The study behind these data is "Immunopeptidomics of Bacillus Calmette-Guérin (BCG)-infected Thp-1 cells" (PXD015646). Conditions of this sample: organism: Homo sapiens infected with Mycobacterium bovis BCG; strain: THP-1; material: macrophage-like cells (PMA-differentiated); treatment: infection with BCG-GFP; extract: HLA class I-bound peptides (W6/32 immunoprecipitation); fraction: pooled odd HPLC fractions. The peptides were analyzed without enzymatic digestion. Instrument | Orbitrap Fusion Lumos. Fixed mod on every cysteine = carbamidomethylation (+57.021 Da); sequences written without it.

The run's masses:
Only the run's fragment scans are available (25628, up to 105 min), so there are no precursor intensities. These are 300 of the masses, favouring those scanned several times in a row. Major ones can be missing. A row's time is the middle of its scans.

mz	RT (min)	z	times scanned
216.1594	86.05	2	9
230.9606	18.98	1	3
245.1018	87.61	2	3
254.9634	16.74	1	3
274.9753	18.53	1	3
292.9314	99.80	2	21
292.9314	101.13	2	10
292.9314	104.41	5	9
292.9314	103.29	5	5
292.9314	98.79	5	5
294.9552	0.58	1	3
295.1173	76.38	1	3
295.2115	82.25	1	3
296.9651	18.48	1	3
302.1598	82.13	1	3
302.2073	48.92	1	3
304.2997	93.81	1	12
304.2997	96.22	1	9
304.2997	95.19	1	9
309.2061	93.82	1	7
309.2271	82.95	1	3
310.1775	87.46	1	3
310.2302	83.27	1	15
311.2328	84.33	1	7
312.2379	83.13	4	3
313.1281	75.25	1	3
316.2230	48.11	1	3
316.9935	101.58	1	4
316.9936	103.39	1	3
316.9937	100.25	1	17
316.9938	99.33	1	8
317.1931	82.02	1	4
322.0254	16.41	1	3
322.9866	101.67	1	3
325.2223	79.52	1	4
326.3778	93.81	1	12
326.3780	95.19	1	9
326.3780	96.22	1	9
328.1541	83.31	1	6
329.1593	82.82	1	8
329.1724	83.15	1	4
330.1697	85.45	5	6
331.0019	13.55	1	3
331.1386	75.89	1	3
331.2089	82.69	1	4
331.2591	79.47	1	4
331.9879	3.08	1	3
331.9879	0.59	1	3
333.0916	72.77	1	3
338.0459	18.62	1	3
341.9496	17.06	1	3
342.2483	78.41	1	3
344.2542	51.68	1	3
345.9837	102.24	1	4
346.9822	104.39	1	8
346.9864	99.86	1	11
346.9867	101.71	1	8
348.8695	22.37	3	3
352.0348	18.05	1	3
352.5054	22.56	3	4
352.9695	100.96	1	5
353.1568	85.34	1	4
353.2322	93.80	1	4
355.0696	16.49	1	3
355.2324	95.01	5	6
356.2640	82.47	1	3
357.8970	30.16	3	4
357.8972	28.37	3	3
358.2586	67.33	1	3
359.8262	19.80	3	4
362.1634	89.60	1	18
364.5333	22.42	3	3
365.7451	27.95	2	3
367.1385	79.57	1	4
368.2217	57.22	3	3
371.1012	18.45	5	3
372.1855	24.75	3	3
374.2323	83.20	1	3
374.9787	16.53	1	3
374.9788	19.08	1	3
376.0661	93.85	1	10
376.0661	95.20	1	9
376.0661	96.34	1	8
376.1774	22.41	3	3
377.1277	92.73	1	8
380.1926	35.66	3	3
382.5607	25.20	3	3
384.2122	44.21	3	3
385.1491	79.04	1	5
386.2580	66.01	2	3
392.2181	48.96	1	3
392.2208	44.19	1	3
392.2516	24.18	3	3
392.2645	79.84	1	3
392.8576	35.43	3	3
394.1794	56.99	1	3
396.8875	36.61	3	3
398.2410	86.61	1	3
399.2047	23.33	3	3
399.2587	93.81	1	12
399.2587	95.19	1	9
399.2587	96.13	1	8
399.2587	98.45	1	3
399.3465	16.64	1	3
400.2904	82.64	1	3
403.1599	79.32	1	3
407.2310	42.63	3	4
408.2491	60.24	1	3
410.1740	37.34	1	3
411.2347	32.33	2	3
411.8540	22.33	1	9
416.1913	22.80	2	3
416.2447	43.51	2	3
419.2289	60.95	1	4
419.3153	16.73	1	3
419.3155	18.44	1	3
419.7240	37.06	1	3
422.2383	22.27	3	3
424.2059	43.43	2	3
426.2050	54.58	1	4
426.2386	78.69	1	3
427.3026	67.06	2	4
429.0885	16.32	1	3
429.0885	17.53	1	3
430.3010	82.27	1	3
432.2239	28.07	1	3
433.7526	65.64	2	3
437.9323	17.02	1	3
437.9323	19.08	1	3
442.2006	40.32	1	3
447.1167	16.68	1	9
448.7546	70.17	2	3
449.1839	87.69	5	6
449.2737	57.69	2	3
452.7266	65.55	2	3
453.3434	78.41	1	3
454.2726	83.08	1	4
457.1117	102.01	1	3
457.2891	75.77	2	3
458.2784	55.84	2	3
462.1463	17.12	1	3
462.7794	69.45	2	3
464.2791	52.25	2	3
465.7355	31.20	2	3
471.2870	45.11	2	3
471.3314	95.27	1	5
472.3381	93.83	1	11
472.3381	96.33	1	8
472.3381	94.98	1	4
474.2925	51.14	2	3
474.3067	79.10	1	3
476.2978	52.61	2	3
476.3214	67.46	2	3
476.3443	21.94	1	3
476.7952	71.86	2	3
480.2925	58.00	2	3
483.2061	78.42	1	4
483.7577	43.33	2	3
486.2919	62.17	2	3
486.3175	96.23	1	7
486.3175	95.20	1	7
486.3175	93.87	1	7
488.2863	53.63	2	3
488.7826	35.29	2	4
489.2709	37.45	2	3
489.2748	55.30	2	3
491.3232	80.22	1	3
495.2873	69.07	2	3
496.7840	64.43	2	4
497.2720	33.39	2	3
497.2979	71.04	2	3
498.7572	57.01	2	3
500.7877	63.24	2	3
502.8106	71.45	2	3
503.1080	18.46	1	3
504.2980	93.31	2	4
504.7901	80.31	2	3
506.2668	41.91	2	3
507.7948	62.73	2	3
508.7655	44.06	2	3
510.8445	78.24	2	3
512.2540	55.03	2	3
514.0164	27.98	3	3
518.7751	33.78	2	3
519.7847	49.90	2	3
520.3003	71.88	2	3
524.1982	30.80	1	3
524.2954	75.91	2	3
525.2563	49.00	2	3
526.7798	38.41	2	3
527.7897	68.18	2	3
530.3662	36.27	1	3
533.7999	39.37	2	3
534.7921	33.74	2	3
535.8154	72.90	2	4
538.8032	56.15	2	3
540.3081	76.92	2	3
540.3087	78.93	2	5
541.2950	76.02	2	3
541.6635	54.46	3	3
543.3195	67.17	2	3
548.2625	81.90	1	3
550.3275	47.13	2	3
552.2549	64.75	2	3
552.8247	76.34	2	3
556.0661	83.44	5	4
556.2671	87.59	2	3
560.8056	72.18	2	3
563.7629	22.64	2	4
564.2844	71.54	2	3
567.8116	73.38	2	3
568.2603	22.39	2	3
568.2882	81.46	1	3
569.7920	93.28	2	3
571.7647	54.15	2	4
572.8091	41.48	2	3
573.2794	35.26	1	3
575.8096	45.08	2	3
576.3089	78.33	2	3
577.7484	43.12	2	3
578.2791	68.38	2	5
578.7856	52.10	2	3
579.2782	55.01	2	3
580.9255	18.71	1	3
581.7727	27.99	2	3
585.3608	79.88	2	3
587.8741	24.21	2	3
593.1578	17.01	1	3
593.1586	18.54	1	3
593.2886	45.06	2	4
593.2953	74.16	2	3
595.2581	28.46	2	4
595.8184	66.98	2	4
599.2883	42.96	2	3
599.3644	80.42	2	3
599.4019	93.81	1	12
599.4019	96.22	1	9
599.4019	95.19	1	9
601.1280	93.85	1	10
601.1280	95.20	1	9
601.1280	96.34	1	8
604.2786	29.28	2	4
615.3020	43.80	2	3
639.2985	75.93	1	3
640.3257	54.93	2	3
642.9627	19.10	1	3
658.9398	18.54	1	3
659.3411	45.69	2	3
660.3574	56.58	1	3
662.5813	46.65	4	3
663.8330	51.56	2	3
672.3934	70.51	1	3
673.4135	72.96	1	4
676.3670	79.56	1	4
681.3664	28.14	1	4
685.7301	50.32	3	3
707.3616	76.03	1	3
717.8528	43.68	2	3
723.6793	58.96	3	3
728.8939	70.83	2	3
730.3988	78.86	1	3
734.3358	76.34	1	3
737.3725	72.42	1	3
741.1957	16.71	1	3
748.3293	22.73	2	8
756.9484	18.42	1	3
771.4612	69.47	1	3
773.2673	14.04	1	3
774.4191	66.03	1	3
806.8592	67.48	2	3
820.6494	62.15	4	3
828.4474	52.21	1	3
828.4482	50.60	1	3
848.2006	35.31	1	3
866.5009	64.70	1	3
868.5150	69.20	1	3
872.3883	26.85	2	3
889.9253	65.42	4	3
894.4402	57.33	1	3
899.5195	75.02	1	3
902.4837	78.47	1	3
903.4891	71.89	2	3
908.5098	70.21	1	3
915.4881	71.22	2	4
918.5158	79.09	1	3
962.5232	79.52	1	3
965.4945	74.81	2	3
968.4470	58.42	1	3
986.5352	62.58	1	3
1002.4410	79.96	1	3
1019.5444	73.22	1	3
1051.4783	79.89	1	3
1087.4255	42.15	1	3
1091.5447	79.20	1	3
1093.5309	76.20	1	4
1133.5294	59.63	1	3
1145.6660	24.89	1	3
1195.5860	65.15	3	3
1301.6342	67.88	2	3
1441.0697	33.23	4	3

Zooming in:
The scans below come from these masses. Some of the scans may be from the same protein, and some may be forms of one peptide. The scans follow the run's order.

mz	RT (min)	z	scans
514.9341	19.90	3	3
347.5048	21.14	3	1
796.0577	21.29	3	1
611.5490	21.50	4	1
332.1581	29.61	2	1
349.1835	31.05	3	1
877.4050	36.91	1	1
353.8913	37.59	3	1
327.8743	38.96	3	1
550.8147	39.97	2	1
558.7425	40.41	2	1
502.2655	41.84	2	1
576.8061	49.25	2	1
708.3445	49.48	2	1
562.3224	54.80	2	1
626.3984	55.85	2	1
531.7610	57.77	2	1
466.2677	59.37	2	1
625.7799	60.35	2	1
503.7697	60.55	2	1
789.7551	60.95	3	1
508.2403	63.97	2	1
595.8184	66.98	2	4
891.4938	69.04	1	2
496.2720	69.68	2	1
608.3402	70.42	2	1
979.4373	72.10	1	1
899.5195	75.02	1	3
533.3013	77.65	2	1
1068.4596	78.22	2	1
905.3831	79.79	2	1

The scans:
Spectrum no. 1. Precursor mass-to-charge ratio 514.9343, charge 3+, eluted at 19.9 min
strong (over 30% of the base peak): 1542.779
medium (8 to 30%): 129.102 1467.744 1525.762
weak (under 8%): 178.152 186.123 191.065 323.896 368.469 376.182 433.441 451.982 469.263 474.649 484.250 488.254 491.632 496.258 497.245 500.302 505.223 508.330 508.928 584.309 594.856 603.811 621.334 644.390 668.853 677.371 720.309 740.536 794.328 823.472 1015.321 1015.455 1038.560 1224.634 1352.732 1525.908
Peaks accounted for: p = 1542.779, b13 = 1467.744, b12 = 1352.732, b7 = 823.472, b11 = 1224.634, b9 = 1038.560, y7 = 720.309, p-H2O^3+ = 508.928, y2 = 191.065, b10^2+ = 584.309, y4 = 376.182, b11-H2O^2+ = 603.811, b8^2+ = 469.263, y5 = 505.223
Call: PKRKSPENTEGKDG (prob. 0.99)
From: High mobility group nucleosome-binding domain-containing protein 3 (HMGN3, Q15651, Homo sapiens)

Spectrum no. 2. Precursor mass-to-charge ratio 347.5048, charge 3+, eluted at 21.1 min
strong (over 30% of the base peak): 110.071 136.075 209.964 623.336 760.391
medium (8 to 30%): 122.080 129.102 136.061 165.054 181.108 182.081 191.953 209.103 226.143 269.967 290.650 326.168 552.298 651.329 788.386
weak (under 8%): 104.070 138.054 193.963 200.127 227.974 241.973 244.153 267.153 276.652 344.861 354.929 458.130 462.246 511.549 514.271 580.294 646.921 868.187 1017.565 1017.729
Peaks accounted for: a7 = 760.391, a6 = 623.336, imm. H = 110.071, imm. Y = 136.075, b7 = 788.386, b6 = 651.329, y1 = 182.081, b2 = 209.103, b5^2+ = 290.650, a5 = 552.298, a2 = 181.108, b6^2+ = 326.168, b5 = 580.294
Call: HANTRAHAY (prob. 0.99)
From: Transcription factor 20 (TCF20, Q9UGU0, Homo sapiens)

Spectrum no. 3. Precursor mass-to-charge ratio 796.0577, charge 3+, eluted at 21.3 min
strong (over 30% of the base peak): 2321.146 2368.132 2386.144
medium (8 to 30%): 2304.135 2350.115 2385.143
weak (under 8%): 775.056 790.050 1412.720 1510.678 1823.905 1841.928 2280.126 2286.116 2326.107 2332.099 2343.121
Peaks accounted for: p = 2386.144, b13 = 1510.678, y14 = 1841.928, y10 = 1412.720, y14-H2O = 1823.905, p-H2O^3+ = 790.050
Call: PGKM[Oxidation]DSRGEHRQDRRERPY (prob. 0.60)
From: RNA-binding protein FUS (FUS, P35637, Homo sapiens), if the peptide is right

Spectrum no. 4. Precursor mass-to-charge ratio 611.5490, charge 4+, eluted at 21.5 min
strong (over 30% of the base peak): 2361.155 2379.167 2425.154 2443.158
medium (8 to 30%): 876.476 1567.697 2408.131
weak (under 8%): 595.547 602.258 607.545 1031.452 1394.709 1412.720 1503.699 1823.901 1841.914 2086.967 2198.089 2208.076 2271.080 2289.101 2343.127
Peaks accounted for: p = 2443.158, y6 = 876.476, b14 = 1567.697, y14-H2O = 1823.901, y14 = 1841.914, b14-CH4SO = 1503.699, y10-H2O = 1394.709, y10 = 1412.720, y18-H2O = 2271.080, y18 = 2289.101, b6 = 602.258, b19-CH4SO = 2198.089, p-CH4SO^4+ = 595.547, y16-NH3 = 2086.967, b10 = 1031.452
Call: GPGKM[Oxidation]DSRGEHRQDRRERPY (prob. 0.60)
From: RNA-binding protein FUS (FUS, P35637, Homo sapiens), if the peptide is right

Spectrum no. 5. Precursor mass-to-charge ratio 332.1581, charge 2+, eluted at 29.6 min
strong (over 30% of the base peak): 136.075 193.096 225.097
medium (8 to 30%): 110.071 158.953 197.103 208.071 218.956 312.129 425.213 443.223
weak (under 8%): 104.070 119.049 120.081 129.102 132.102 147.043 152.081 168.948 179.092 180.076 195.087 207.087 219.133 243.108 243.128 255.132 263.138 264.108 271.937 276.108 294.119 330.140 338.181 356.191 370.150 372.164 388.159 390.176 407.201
Peaks accounted for: no assignments
Call: no peptide assigned

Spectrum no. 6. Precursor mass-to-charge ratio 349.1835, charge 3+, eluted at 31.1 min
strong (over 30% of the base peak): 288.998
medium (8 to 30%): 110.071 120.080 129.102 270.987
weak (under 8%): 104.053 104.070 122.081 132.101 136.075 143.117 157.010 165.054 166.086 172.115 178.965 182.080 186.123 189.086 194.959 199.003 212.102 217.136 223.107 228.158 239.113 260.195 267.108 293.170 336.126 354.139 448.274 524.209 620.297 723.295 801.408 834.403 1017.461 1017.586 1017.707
Peaks accounted for: imm. H = 110.071, a2 = 217.136, imm. M = 104.053, y4 = 448.274, y1 = 132.101, y7 = 801.408, y5^2+ = 293.170, y2 = 260.195
Call: MLSEHTSKL (prob. 0.90)
From: Midasin (MDN1, Q9NU22, Homo sapiens)

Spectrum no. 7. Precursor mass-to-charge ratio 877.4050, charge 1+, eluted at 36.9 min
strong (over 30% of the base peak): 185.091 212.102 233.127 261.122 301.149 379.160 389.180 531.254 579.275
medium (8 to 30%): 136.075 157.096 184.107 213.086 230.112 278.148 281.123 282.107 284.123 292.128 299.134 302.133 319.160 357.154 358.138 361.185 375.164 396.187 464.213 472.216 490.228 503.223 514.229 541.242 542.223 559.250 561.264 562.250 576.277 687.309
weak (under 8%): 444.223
Peaks accounted for: internal PYQ = 389.180, b4-NH3 = 379.160, y5 = 579.275, a5 = 531.254, b2 = 185.091, y3-H2O = 301.149, internal PYQT = 490.228, b3 = 299.134, imm. Y = 136.075, b5 = 559.250, y3 = 319.160, internal NPY = 375.164, y5-H2O = 561.264, b4 = 396.187, a2 = 157.096, internal PNPY = 472.216, b5-NH3 = 542.223, b6 = 687.309, y5-NH3 = 562.250, internal NPYQ = 503.223, y4-H2O = 464.213, b5-H2O = 541.242
Call: SPNPYQTA (prob. 0.99)
From: Myelin-associated neurite-outgrowth inhibitor (FAM168B, A1KXE4, Homo sapiens) (or a close relative)

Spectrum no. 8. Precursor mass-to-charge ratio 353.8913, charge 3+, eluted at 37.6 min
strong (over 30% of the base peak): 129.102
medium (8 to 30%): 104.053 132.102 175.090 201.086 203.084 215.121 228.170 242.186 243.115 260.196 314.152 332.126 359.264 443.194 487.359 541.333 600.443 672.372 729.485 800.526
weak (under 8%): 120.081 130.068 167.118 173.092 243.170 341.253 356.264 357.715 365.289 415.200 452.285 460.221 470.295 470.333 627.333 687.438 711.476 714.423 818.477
Peaks accounted for: y4 = 487.359, y2 = 260.196, y7 = 800.526, b4-NH3 = 443.194, internal MAE = 332.126, y5 = 600.443, imm. M = 104.053, b3-NH3 = 314.152, y3 = 359.264, y2-H2O = 242.186, b2-NH3 = 243.115, y6 = 729.485, y1 = 132.102, y6-H2O = 711.476, internal EIKV = 470.295, y4-NH3 = 470.333, internal KVK = 356.264, y2-NH3 = 243.170, b4 = 460.221, y3-H2O = 341.253
Call: KMAEIKVKL (prob. 0.99)
From: Condensin complex subunit 3 (NCAPG, Q9BPX3, Homo sapiens)

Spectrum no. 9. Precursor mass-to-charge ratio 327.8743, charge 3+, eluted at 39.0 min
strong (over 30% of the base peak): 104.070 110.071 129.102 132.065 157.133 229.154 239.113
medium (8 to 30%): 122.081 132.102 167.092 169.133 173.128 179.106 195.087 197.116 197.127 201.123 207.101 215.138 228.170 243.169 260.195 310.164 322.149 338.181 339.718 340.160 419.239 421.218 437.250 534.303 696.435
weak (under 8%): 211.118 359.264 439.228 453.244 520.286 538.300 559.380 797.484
Peaks accounted for: a2 = 157.133, imm. H = 110.071, y2 = 260.195, internal THT = 340.160, y1 = 132.102, internal THT-H2O = 322.149, internal HTVV = 437.250, y6 = 696.435, y2-NH3 = 243.169, internal HTV = 338.181, y6-H2O^2+ = 339.718, internal LTHT = 453.244, y7 = 797.484, internal THTV = 439.228, y3 = 359.264, y5 = 559.380
Call: ALTHTVVKL (prob. 0.99)
From: Zinc finger MYM-type protein 6 (ZMYM6, O95789, Homo sapiens)

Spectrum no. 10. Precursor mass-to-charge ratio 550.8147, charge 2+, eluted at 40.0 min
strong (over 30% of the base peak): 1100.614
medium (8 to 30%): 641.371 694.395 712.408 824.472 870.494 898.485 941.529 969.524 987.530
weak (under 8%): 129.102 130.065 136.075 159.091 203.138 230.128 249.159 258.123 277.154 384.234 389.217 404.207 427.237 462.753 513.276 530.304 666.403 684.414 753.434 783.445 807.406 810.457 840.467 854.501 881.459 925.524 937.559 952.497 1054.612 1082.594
Peaks accounted for: p = 1100.614, a8 = 941.529, a7 = 870.494, b7 = 898.485, b6 = 712.408, b8 = 969.524, b6-H2O = 694.395, b5 = 641.371, imm. W = 159.091, b4 = 513.276, a6 = 684.414, b8-NH3 = 952.497, y2 = 203.138, b7-NH3 = 881.459, b3 = 384.234, y3 = 389.217
Call: RQVEKAWAL (prob. 0.99)
From: Bifunctional coenzyme A synthase (COASY, Q13057, Homo sapiens)

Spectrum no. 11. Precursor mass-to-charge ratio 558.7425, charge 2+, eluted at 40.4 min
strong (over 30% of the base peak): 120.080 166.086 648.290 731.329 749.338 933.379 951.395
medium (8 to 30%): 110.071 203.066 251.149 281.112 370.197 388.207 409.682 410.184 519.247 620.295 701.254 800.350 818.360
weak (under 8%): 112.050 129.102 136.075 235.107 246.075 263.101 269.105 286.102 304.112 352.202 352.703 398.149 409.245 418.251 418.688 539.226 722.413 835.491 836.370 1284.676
Peaks accounted for: b8 = 951.395, b5 = 648.290, b8-H2O = 933.379, y1 = 166.086, b6-H2O = 731.329, b6 = 749.338, imm. F = 120.080, y2 = 281.112, b3-H2O = 370.197, b3 = 388.207, a5 = 620.295, b2 = 251.149, b7-H2O = 818.360, b4 = 519.247, b7-H2O^2+ = 409.682, imm. H = 110.071, internal SD = 203.066, b7 = 836.370, b7^2+ = 418.688, internal HM = 269.105, internal HME = 398.149, internal TSD-H2O = 286.102, internal TSD = 304.112, y2-H2O = 263.101
Call: HLHMETSDF (prob. 0.99)
From: Midasin (MDN1, Q9NU22, Homo sapiens)

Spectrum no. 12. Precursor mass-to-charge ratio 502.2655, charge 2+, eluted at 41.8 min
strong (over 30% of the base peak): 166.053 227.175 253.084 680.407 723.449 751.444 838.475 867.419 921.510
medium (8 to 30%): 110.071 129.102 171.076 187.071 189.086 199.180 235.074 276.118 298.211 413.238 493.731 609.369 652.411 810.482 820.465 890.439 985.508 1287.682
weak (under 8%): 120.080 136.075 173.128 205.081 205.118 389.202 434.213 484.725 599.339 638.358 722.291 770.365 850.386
Peaks accounted for: b7 = 751.444, y1 = 166.053, b8 = 838.475, y2 = 253.084, a7 = 723.449, b6 = 680.407, b8-H2O = 820.465, b5 = 609.369, a8 = 810.482, y2-CH4SO = 189.086, y8 = 890.439, y2-H2O = 235.074, a6 = 652.411, internal PRIEAA = 638.358
Call: LPRIEAASM[Oxidation] (prob. 0.99)
From: Prolow-density lipoprotein receptor-related protein 1 (LRP1, Q07954, Homo sapiens)

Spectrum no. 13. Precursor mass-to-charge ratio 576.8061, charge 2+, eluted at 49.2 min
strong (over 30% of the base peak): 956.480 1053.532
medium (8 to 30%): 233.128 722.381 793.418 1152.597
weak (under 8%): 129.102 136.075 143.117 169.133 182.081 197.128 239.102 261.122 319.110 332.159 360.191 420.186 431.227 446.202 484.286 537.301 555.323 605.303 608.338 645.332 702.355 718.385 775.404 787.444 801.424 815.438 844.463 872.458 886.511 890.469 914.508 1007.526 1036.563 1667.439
Peaks accounted for: y10 = 1053.532, y9 = 956.480, y8 = 793.418, p = 1152.597, internal PY-CO = 233.128, y7 = 722.381, internal PY = 261.122, b2 = 197.128, a2 = 169.133, y2 = 239.102, imm. Y = 136.075, y5 = 537.301, y6 = 608.338, internal PYA = 332.159, a9 = 886.511, y1 = 182.081, internal PYANAK = 645.332, b9 = 914.508, b8 = 801.424, b3 = 360.191, internal YANA = 420.186, b4 = 431.227, internal PYAN = 446.202
Call: VPYANAKGIGY (prob. 0.99)
From: Myelin-associated neurite-outgrowth inhibitor (FAM168B, A1KXE4, Homo sapiens)

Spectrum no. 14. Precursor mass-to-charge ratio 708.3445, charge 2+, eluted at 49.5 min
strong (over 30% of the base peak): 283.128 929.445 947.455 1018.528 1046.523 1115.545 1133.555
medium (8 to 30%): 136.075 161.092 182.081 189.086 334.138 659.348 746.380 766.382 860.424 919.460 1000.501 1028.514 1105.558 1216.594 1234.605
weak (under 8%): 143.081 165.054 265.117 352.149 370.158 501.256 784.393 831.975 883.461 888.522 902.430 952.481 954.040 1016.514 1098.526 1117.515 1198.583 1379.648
Peaks accounted for: b9 = 1046.523, b8 = 947.455, b10 = 1133.555, a9 = 1018.528, b10-H2O = 1115.545, b8-H2O = 929.445, y2 = 283.128, b7 = 860.424, y1 = 182.081, internal ST = 189.086, imm. Y = 136.075, a10 = 1105.558, a8 = 919.460, b11 = 1234.605, b11-H2O = 1216.594, b9-H2O = 1028.514, internal ST-CO = 161.092, b5 = 659.348, b6 = 746.380, y3 = 370.158, y3-H2O = 352.149, y2-H2O = 265.117
Call: YPRELSNSVSTY (prob. 0.99)
From: Regulation of nuclear pre-mRNA domain-containing protein 2 (RPRD2, Q5VT52, Homo sapiens)

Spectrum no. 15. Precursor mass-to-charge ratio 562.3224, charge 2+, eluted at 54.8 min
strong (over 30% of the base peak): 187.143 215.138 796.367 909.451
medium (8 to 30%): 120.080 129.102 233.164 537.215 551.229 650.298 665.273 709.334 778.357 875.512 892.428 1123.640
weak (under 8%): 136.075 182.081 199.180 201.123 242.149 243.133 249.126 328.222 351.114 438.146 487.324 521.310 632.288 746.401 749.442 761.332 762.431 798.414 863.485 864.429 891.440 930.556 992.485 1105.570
Peaks accounted for: p = 1123.640, imm. F = 120.080, a2 = 233.164, b7 = 875.512, y2 = 249.126, y7 = 863.485, y6 = 749.442, b6 = 762.431
Call: FLNKMKIMV (prob. 0.90)
From: T-complex protein 1 subunit delta (CCT4, P50991, Homo sapiens)

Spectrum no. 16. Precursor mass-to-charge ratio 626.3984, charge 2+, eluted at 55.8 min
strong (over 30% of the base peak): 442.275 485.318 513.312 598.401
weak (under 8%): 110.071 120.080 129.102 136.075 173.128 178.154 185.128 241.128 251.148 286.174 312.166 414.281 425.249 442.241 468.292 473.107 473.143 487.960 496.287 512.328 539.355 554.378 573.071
Peaks accounted for: no assignments
Call: no reliable match

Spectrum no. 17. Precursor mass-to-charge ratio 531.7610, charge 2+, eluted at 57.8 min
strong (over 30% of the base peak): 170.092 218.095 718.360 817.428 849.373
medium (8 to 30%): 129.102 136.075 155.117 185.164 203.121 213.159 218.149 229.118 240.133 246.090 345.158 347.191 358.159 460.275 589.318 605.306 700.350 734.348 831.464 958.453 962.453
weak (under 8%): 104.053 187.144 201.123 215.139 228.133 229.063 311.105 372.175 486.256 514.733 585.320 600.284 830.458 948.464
Peaks accounted for: y7 = 817.428, y6 = 718.360, a2 = 218.095, b2 = 246.090, y2 = 218.149, b3 = 345.158, y5 = 589.318, y6-H2O = 700.350, y4 = 460.275, internal VE = 229.118, y3 = 347.191, internal VEE = 358.159, y2-NH3 = 201.123, b2-NH3 = 229.063, imm. M = 104.053, internal EEL = 372.175, y8 = 948.464
Call: NMVEELEKA (prob. 0.99)
From: Lysine--tRNA ligase (KARS1, Q15046, Homo sapiens)

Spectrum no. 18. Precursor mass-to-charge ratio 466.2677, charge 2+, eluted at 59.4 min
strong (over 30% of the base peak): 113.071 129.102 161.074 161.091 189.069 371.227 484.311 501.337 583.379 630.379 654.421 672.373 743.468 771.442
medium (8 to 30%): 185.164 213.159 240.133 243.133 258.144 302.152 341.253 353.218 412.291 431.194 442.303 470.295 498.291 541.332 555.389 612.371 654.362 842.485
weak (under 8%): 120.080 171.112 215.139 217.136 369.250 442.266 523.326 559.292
Peaks accounted for: a2 = 161.074, b6 = 672.373, y6 = 630.379, y2 = 161.091, y7 = 743.468, y5-NH3 = 484.311, b7 = 771.442, internal IEK = 371.227, y5 = 501.337, b2 = 189.069, internal EKLV = 470.295, internal EK = 258.144, internal EK-H2O = 240.133, internal IE = 243.133, b6-H2O = 654.362, b4 = 431.194, b3 = 302.152, internal LV-CO = 185.164, internal KLV = 341.253, internal KLVA = 412.291, internal IEK-H2O = 353.218, y6-H2O = 612.371, internal LV = 213.159, b8 = 842.485, b5 = 559.292, internal IE-CO = 215.139, internal VA = 171.112
Call: GMIEKLVAA (prob. 0.99)
From: Oxysterols receptor LXR-alpha (NR1H3, Q13133, Homo sapiens)

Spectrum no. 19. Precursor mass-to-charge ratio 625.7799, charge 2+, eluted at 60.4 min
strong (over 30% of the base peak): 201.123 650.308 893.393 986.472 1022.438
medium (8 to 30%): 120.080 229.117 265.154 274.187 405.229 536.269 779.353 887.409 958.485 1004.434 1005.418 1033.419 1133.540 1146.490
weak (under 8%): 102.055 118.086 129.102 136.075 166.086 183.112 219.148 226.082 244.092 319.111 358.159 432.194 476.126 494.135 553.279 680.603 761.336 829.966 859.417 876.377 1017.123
Peaks accounted for: a2 = 201.123, y7 = 893.393, y8 = 1022.438, y5 = 650.308, b2 = 229.117, y6 = 779.353, y8-NH3 = 1005.418, y2 = 274.187, y4 = 536.269, y3 = 405.229, y8-H2O = 1004.434, y7-NH3 = 876.377, y6-H2O = 761.336, internal EN-H2O = 226.082, internal EN = 244.092, b3 = 358.159, imm. E = 102.055, y1 = 118.086
Call: DLENENMMRV (prob. 0.99)
From: Formin-like protein 3 (FMNL3, Q8IVF7, Homo sapiens)

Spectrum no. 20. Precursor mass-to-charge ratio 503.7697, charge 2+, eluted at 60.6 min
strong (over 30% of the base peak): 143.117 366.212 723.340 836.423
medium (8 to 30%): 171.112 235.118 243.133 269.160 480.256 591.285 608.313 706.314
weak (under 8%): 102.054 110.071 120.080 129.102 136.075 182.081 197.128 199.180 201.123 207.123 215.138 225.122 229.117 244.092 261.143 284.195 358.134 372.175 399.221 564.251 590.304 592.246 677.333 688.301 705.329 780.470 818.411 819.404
Peaks accounted for: y6 = 723.340, y7 = 836.423, a2 = 143.117, y3 = 366.212, y5 = 608.313, b2 = 171.112, y5-NH3 = 591.285, y2 = 269.160, y6-NH3 = 706.314, internal PH = 235.118, y4 = 480.256, y6-H2O = 705.329, internal LD = 229.117, internal LD-CO = 201.123, y7-NH3 = 819.404, b3 = 284.195, y7-H2O = 818.411, internal DQ = 244.092, b4 = 399.221, internal PH-CO = 207.123, internal DQN = 358.134, imm. H = 110.071
Call: GLLDQNPHL (prob. 0.99)
From: Amyloid beta precursor like protein 1 (APLP1, P51693, Homo sapiens)

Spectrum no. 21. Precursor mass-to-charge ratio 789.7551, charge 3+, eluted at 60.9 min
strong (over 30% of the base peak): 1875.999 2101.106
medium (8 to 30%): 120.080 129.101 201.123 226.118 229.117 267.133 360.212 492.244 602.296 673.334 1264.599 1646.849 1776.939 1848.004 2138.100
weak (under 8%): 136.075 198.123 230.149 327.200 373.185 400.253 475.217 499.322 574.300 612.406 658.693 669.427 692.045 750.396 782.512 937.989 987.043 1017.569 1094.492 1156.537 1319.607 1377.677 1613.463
Peaks accounted for: b17 = 1875.999, b19 = 2101.106, imm. F = 120.080, internal PQ = 226.118, y4 = 492.244, a17 = 1848.004, y2 = 267.133, y19 = 2138.100, b16 = 1776.939, b2 = 230.149, b5 = 499.322, b8 = 782.512, internal PQF = 373.185, b6 = 612.406, y4-NH3 = 475.217, b7 = 669.427, b4 = 400.253, internal PQ-CO = 198.123, imm. Y = 136.075
Call: TKGLVLGIYSKEKEDDVPQFT (prob. 0.99)
From: Cytosol aminopeptidase (LAP3, P28838, Homo sapiens)

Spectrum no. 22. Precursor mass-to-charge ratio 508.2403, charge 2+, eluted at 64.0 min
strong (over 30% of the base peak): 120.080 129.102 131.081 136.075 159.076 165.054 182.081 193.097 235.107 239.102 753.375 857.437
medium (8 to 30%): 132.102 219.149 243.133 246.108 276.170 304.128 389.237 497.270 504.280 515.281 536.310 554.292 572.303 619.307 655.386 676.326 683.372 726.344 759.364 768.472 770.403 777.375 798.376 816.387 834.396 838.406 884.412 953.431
Peaks accounted for: y1 = 182.081, y2 = 239.102, a2 = 235.107, imm. Y = 136.075, y7 = 753.375, imm. F = 120.080, internal FK = 276.170, b7-H2O = 759.364, b7 = 777.375, b8-H2O = 816.387, b8 = 834.396, b5 = 619.307, b4 = 504.280, b6 = 676.326
Call: DFKLDGTGY (prob. 0.99)
From: Low-density lipoprotein receptor-related protein 12 (LRP12, Q9Y561, Homo sapiens)
Likely also present: SASSFFKEL/2 at m/z 508.26, with y1 = 132.102, b2 = 159.076, b3 = 246.108, y3 = 389.237, y5 = 683.372, y6 = 770.403, y7 = 857.437, b8 = 884.412

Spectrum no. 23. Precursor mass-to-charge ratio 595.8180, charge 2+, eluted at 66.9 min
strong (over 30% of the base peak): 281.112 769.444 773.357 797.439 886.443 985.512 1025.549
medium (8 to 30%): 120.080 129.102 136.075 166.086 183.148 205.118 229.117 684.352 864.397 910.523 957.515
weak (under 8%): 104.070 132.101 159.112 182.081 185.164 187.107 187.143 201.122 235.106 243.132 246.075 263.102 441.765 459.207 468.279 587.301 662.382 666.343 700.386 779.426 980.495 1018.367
Peaks accounted for: b7 = 797.439, b9 = 1025.549, y2 = 281.112, a7 = 769.444, b8 = 910.523, b6 = 684.352, y1 = 166.086, imm. F = 120.080, a2 = 183.148, internal ID = 229.117, y8 = 980.495, y2-H2O = 263.102, b4 = 468.279, p-NH3^2+ = 587.301, b6-H2O = 666.343, b7-H2O = 779.426, internal ESEI = 459.207, internal EI = 243.132, internal ID-CO = 201.122
Call: PIKESEIIDF (prob. 0.98)
From: Small ribosomal subunit protein uS5 (RPS2, P15880, Homo sapiens)

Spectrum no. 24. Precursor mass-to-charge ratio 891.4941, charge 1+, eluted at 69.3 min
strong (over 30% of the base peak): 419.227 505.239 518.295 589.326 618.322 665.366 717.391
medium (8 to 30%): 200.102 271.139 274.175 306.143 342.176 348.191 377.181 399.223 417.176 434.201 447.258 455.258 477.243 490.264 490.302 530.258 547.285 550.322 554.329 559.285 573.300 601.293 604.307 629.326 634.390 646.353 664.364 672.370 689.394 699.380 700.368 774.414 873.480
Peaks accounted for: b6 = 618.322, b7 = 717.391, b5 = 505.239, internal AAYL = 419.227, b4 = 342.176, b8 = 774.414, a7 = 689.394, b3 = 271.139, internal AAY = 306.143, b6-NH3 = 601.293, p-H2O = 873.480, a5 = 477.243, b7-NH3 = 700.368, internal AYL = 348.191, y5 = 550.322, b2 = 200.102, internal AYLV = 447.258, b7-H2O = 699.380, internal QAAY = 434.201, y3 = 274.175
Call: AQAAYLVGV (prob. 0.99)
From: Talin-1 (TLN1, Q9Y490, Homo sapiens)

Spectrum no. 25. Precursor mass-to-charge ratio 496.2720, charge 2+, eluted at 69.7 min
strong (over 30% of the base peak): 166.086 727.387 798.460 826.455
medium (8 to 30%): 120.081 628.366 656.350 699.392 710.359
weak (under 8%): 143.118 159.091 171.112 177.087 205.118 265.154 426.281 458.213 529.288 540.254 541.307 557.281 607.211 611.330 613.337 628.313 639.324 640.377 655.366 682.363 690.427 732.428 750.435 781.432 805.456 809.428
Peaks accounted for: b6 = 727.387, b7 = 826.455, a7 = 798.460, y1 = 166.086, a6 = 699.392, imm. F = 120.081, b5 = 656.350, b6-NH3 = 710.359, y2 = 265.154, b4 = 557.281, b3 = 458.213, imm. W = 159.091, internal VA-CO = 143.118, b5-NH3 = 639.324, y7 = 805.456, internal VA = 171.112, b7-NH3 = 809.428, a4 = 529.288, internal RVVA = 426.281, y6 = 690.427, b4-NH3 = 540.254
Call: WDRVVAVF (prob. 0.99)
From: Parafibromin (CDC73, Q6P1J9, Homo sapiens)

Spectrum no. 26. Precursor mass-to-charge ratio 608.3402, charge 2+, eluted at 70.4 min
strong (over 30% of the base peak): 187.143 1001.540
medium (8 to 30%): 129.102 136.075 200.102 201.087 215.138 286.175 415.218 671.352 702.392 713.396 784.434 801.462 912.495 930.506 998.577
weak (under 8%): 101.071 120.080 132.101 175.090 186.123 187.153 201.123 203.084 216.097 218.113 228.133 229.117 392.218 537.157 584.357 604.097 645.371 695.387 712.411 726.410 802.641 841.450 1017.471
Peaks accounted for: a2 = 187.143, y9 = 1001.540, y6 = 702.392, b2 = 215.138, y8-H2O = 912.495, y7-NH3 = 784.434, y7 = 801.462, y8 = 930.506, y2-NH3 = 201.087, b4 = 415.218, b3 = 286.175, y2-H2O = 200.102, imm. Q = 101.071, internal EV = 229.117, y2 = 218.113, internal GK = 186.123, internal EV-CO = 201.123, y5 = 645.371
Call: TIAEVGKWLQA (prob. 0.98)
From: Glycogen debranching enzyme (AGL, P35573, Homo sapiens)

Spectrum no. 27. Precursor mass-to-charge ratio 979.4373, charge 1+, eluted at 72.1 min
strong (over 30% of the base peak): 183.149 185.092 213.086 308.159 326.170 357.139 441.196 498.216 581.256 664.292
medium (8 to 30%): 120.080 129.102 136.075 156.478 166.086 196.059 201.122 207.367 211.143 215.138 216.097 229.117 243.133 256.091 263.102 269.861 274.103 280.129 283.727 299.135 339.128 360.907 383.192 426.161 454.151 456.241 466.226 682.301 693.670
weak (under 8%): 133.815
Peaks accounted for: b3 = 326.170, b4 = 441.196, b2 = 213.086, a2 = 185.092, internal PI-CO = 183.149, b6-H2O = 581.256, b5 = 498.216, internal PI = 211.143, b7-H2O = 682.301, internal TN = 216.097, y2 = 280.129, internal DGT = 274.103, internal ID = 229.117, internal ID-CO = 201.122, internal PIDG = 383.192, internal DGT-H2O = 256.091, imm. F = 120.080, y1 = 166.086
Call: DPIDGTTNF (prob. 0.99)
From: Inositol monophosphatase 1 (IMPA1, P29218, Homo sapiens)

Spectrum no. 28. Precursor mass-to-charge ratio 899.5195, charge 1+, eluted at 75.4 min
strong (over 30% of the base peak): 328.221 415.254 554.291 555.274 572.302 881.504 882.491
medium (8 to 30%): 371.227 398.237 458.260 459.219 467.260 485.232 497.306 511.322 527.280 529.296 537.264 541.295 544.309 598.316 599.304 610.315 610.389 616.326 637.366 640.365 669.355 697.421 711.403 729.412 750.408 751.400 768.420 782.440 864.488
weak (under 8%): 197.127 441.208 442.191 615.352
Peaks accounted for: b6 = 572.302, y3 = 328.221, p-H2O = 881.504, p-NH3 = 882.491, y4 = 415.254, b6-H2O = 554.291, b6-NH3 = 555.274, b8 = 768.420, y6 = 616.326, b8-NH3 = 751.400, y7 = 729.412, y7-H2O = 711.403, a6 = 544.309, b5-H2O = 467.260, b7 = 669.355, b8-H2O = 750.408, y6-H2O = 598.316, b4 = 371.227, y5 = 529.296, y6-NH3 = 599.304, internal PV = 197.127
Call: GLISNSPVL (prob. 0.99)
From: Dedicator of cytokinesis protein 4 (DOCK4, Q8N1I0, Homo sapiens)

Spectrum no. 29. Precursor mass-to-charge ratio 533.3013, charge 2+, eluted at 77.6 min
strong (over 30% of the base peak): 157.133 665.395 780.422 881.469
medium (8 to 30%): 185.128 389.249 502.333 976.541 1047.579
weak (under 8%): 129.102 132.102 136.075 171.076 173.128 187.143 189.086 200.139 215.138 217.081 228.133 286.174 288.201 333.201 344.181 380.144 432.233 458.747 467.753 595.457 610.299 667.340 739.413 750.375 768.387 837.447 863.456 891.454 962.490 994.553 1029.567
Peaks accounted for: y7 = 881.469, y5 = 665.395, y6 = 780.422, a2 = 157.133, y4 = 502.333, b2 = 185.128, y3 = 389.249, y8-H2O = 976.541, internal LT-CO = 187.143, internal TD = 217.081, imm. Y = 136.075, y7-H2O = 863.456, y7-H2O^2+ = 432.233, b3 = 286.174, internal TDY = 380.144, y8 = 994.553, internal LT = 215.138, y2 = 288.201, b8^2+ = 467.753, internal TD-CO = 189.086, y5^2+ = 333.201, y1 = 132.102, b8-H2O^2+ = 458.747
Call: ALTDYITRL (prob. 0.99)
From: A-kinase anchor protein 9 (AKAP9, Q99996, Homo sapiens)

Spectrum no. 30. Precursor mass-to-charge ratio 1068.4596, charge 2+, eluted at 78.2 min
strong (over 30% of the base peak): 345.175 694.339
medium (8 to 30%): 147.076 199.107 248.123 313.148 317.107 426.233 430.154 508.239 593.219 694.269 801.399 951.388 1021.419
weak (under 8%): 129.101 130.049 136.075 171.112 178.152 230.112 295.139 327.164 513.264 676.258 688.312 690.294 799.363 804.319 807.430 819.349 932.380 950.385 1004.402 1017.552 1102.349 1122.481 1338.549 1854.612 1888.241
Peaks accounted for: y3 = 345.175, b9 = 1021.419, y4 = 508.239, y2 = 248.123, b4 = 430.154, y1 = 147.076, b5 = 593.219, b6 = 694.269, internal SND = 317.107, internal PT = 199.107, y3-H2O = 327.164, b8 = 950.385, imm. Y = 136.075, b6-H2O = 676.258, b7-H2O = 804.319, y7 = 799.363, y1-NH3 = 130.049, b9-NH3 = 1004.402, internal PT-CO = 171.112, y2-H2O = 230.112, b8-H2O = 932.380
Call: [Acetyl]-ASNDYTQQATQSYGAYPTQ (prob. 0.99)
From: RNA-binding protein FUS (FUS, P35637, Homo sapiens)

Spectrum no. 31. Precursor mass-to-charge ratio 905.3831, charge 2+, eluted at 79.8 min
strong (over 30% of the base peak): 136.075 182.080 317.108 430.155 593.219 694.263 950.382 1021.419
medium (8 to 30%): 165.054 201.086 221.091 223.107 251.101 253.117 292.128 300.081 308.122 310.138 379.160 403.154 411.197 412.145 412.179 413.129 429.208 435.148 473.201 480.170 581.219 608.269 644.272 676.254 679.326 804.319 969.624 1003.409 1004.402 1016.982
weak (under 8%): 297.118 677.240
Against scan 30, the neutral mass is about 326.15 Da lighter. Recurring here: that scan's b4, b5, b6, b8 and b9. Shifted by that mass: that scan's y4 to 182.080 (y1 here), y7 to 473.201 (y4 here).
Peaks accounted for: b4 = 430.155, y1 = 182.080, b9 = 1021.419, internal SND = 317.108, imm. Y = 136.075, b5 = 593.219, b8 = 950.382, b6 = 694.263, y2 = 253.117, internal QSY = 379.160, internal SYG = 308.122, b6-H2O = 676.254, y3 = 310.138, y3-H2O = 292.128, y4 = 473.201, b7-H2O = 804.319, internal YG = 221.091, b9-H2O = 1003.409, b4-H2O = 412.145, internal SNDY = 480.170, b4-NH3 = 413.129, internal SY = 251.101, internal TQQA = 429.208, internal SY-CO = 223.107, b2 = 201.086, b6-NH3 = 677.240, b3-H2O = 297.118
Call: [Acetyl]-ASNDYTQQATQSYGAY (prob. 0.99)
From: RNA-binding protein FUS (FUS, P35637, Homo sapiens)

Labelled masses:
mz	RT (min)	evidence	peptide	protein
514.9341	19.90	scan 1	PKRKSPENTEGKDG	HMGN3
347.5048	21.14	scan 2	HANTRAHAY	TCF20
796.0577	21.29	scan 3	PGKM[Oxidation]DSRGEHRQDRRERPY (uncertain)	FUS, if the peptide is right
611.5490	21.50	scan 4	GPGKM[Oxidation]DSRGEHRQDRRERPY (uncertain)	FUS, if the peptide is right
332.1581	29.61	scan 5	unknown	-
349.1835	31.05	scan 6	MLSEHTSKL	MDN1
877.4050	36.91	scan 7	SPNPYQTA	FAM168B (or a close relative)
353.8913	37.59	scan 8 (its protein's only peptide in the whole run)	KMAEIKVKL	NCAPG (rests on one peptide)
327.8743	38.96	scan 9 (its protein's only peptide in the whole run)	ALTHTVVKL	ZMYM6 (rests on one peptide)
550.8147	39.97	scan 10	RQVEKAWAL	COASY
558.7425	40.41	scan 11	HLHMETSDF	MDN1
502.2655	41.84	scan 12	LPRIEAASM[Oxidation]	LRP1
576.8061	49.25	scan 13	VPYANAKGIGY	FAM168B
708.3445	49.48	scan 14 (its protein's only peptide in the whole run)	YPRELSNSVSTY	RPRD2 (rests on one peptide)
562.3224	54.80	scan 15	FLNKMKIMV	CCT4
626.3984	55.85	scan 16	unknown	-
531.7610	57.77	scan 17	NMVEELEKA	KARS1
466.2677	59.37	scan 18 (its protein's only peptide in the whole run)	GMIEKLVAA	NR1H3 (rests on one peptide)
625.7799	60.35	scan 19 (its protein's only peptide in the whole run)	DLENENMMRV	FMNL3 (rests on one peptide)
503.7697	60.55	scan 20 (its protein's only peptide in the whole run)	GLLDQNPHL	APLP1 (rests on one peptide)
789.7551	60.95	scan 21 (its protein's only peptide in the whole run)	TKGLVLGIYSKEKEDDVPQFT	LAP3 (rests on one peptide)
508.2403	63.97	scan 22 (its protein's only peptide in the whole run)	DFKLDGTGY	LRP12 (rests on one peptide)
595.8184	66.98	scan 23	PIKESEIIDF	RPS2
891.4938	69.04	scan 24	AQAAYLVGV	TLN1
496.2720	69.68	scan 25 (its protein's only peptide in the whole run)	WDRVVAVF	CDC73 (rests on one peptide)
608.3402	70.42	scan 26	TIAEVGKWLQA	AGL
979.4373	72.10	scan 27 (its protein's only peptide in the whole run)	DPIDGTTNF	IMPA1 (rests on one peptide)
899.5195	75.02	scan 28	GLISNSPVL	DOCK4
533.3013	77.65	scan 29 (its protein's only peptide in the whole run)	ALTDYITRL	AKAP9 (rests on one peptide)
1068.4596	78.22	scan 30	[Acetyl]-ASNDYTQQATQSYGAYPTQ	FUS
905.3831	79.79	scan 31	[Acetyl]-ASNDYTQQATQSYGAY	FUS

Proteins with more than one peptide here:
- Scans 6 and 11: 2 peptides of Midasin (MDN1, Q9NU22, Homo sapiens). These scans cover residues 583-591 and 1417-1425 of its 5596 residues.
- Scans 7 and 13: 2 peptides of Myelin-associated neurite-outgrowth inhibitor (FAM168B, A1KXE4, Homo sapiens). These scans cover residues 12-22 and 76-83 of its 195 residues. 1 of the peptides could also come from a close relative.
- Scans 30 and 31: 2 peptides of RNA-binding protein FUS (FUS, P35637, Homo sapiens). These scans cover residues 2-20 of its 526 residues. Scans 3 and 4 may belong here too.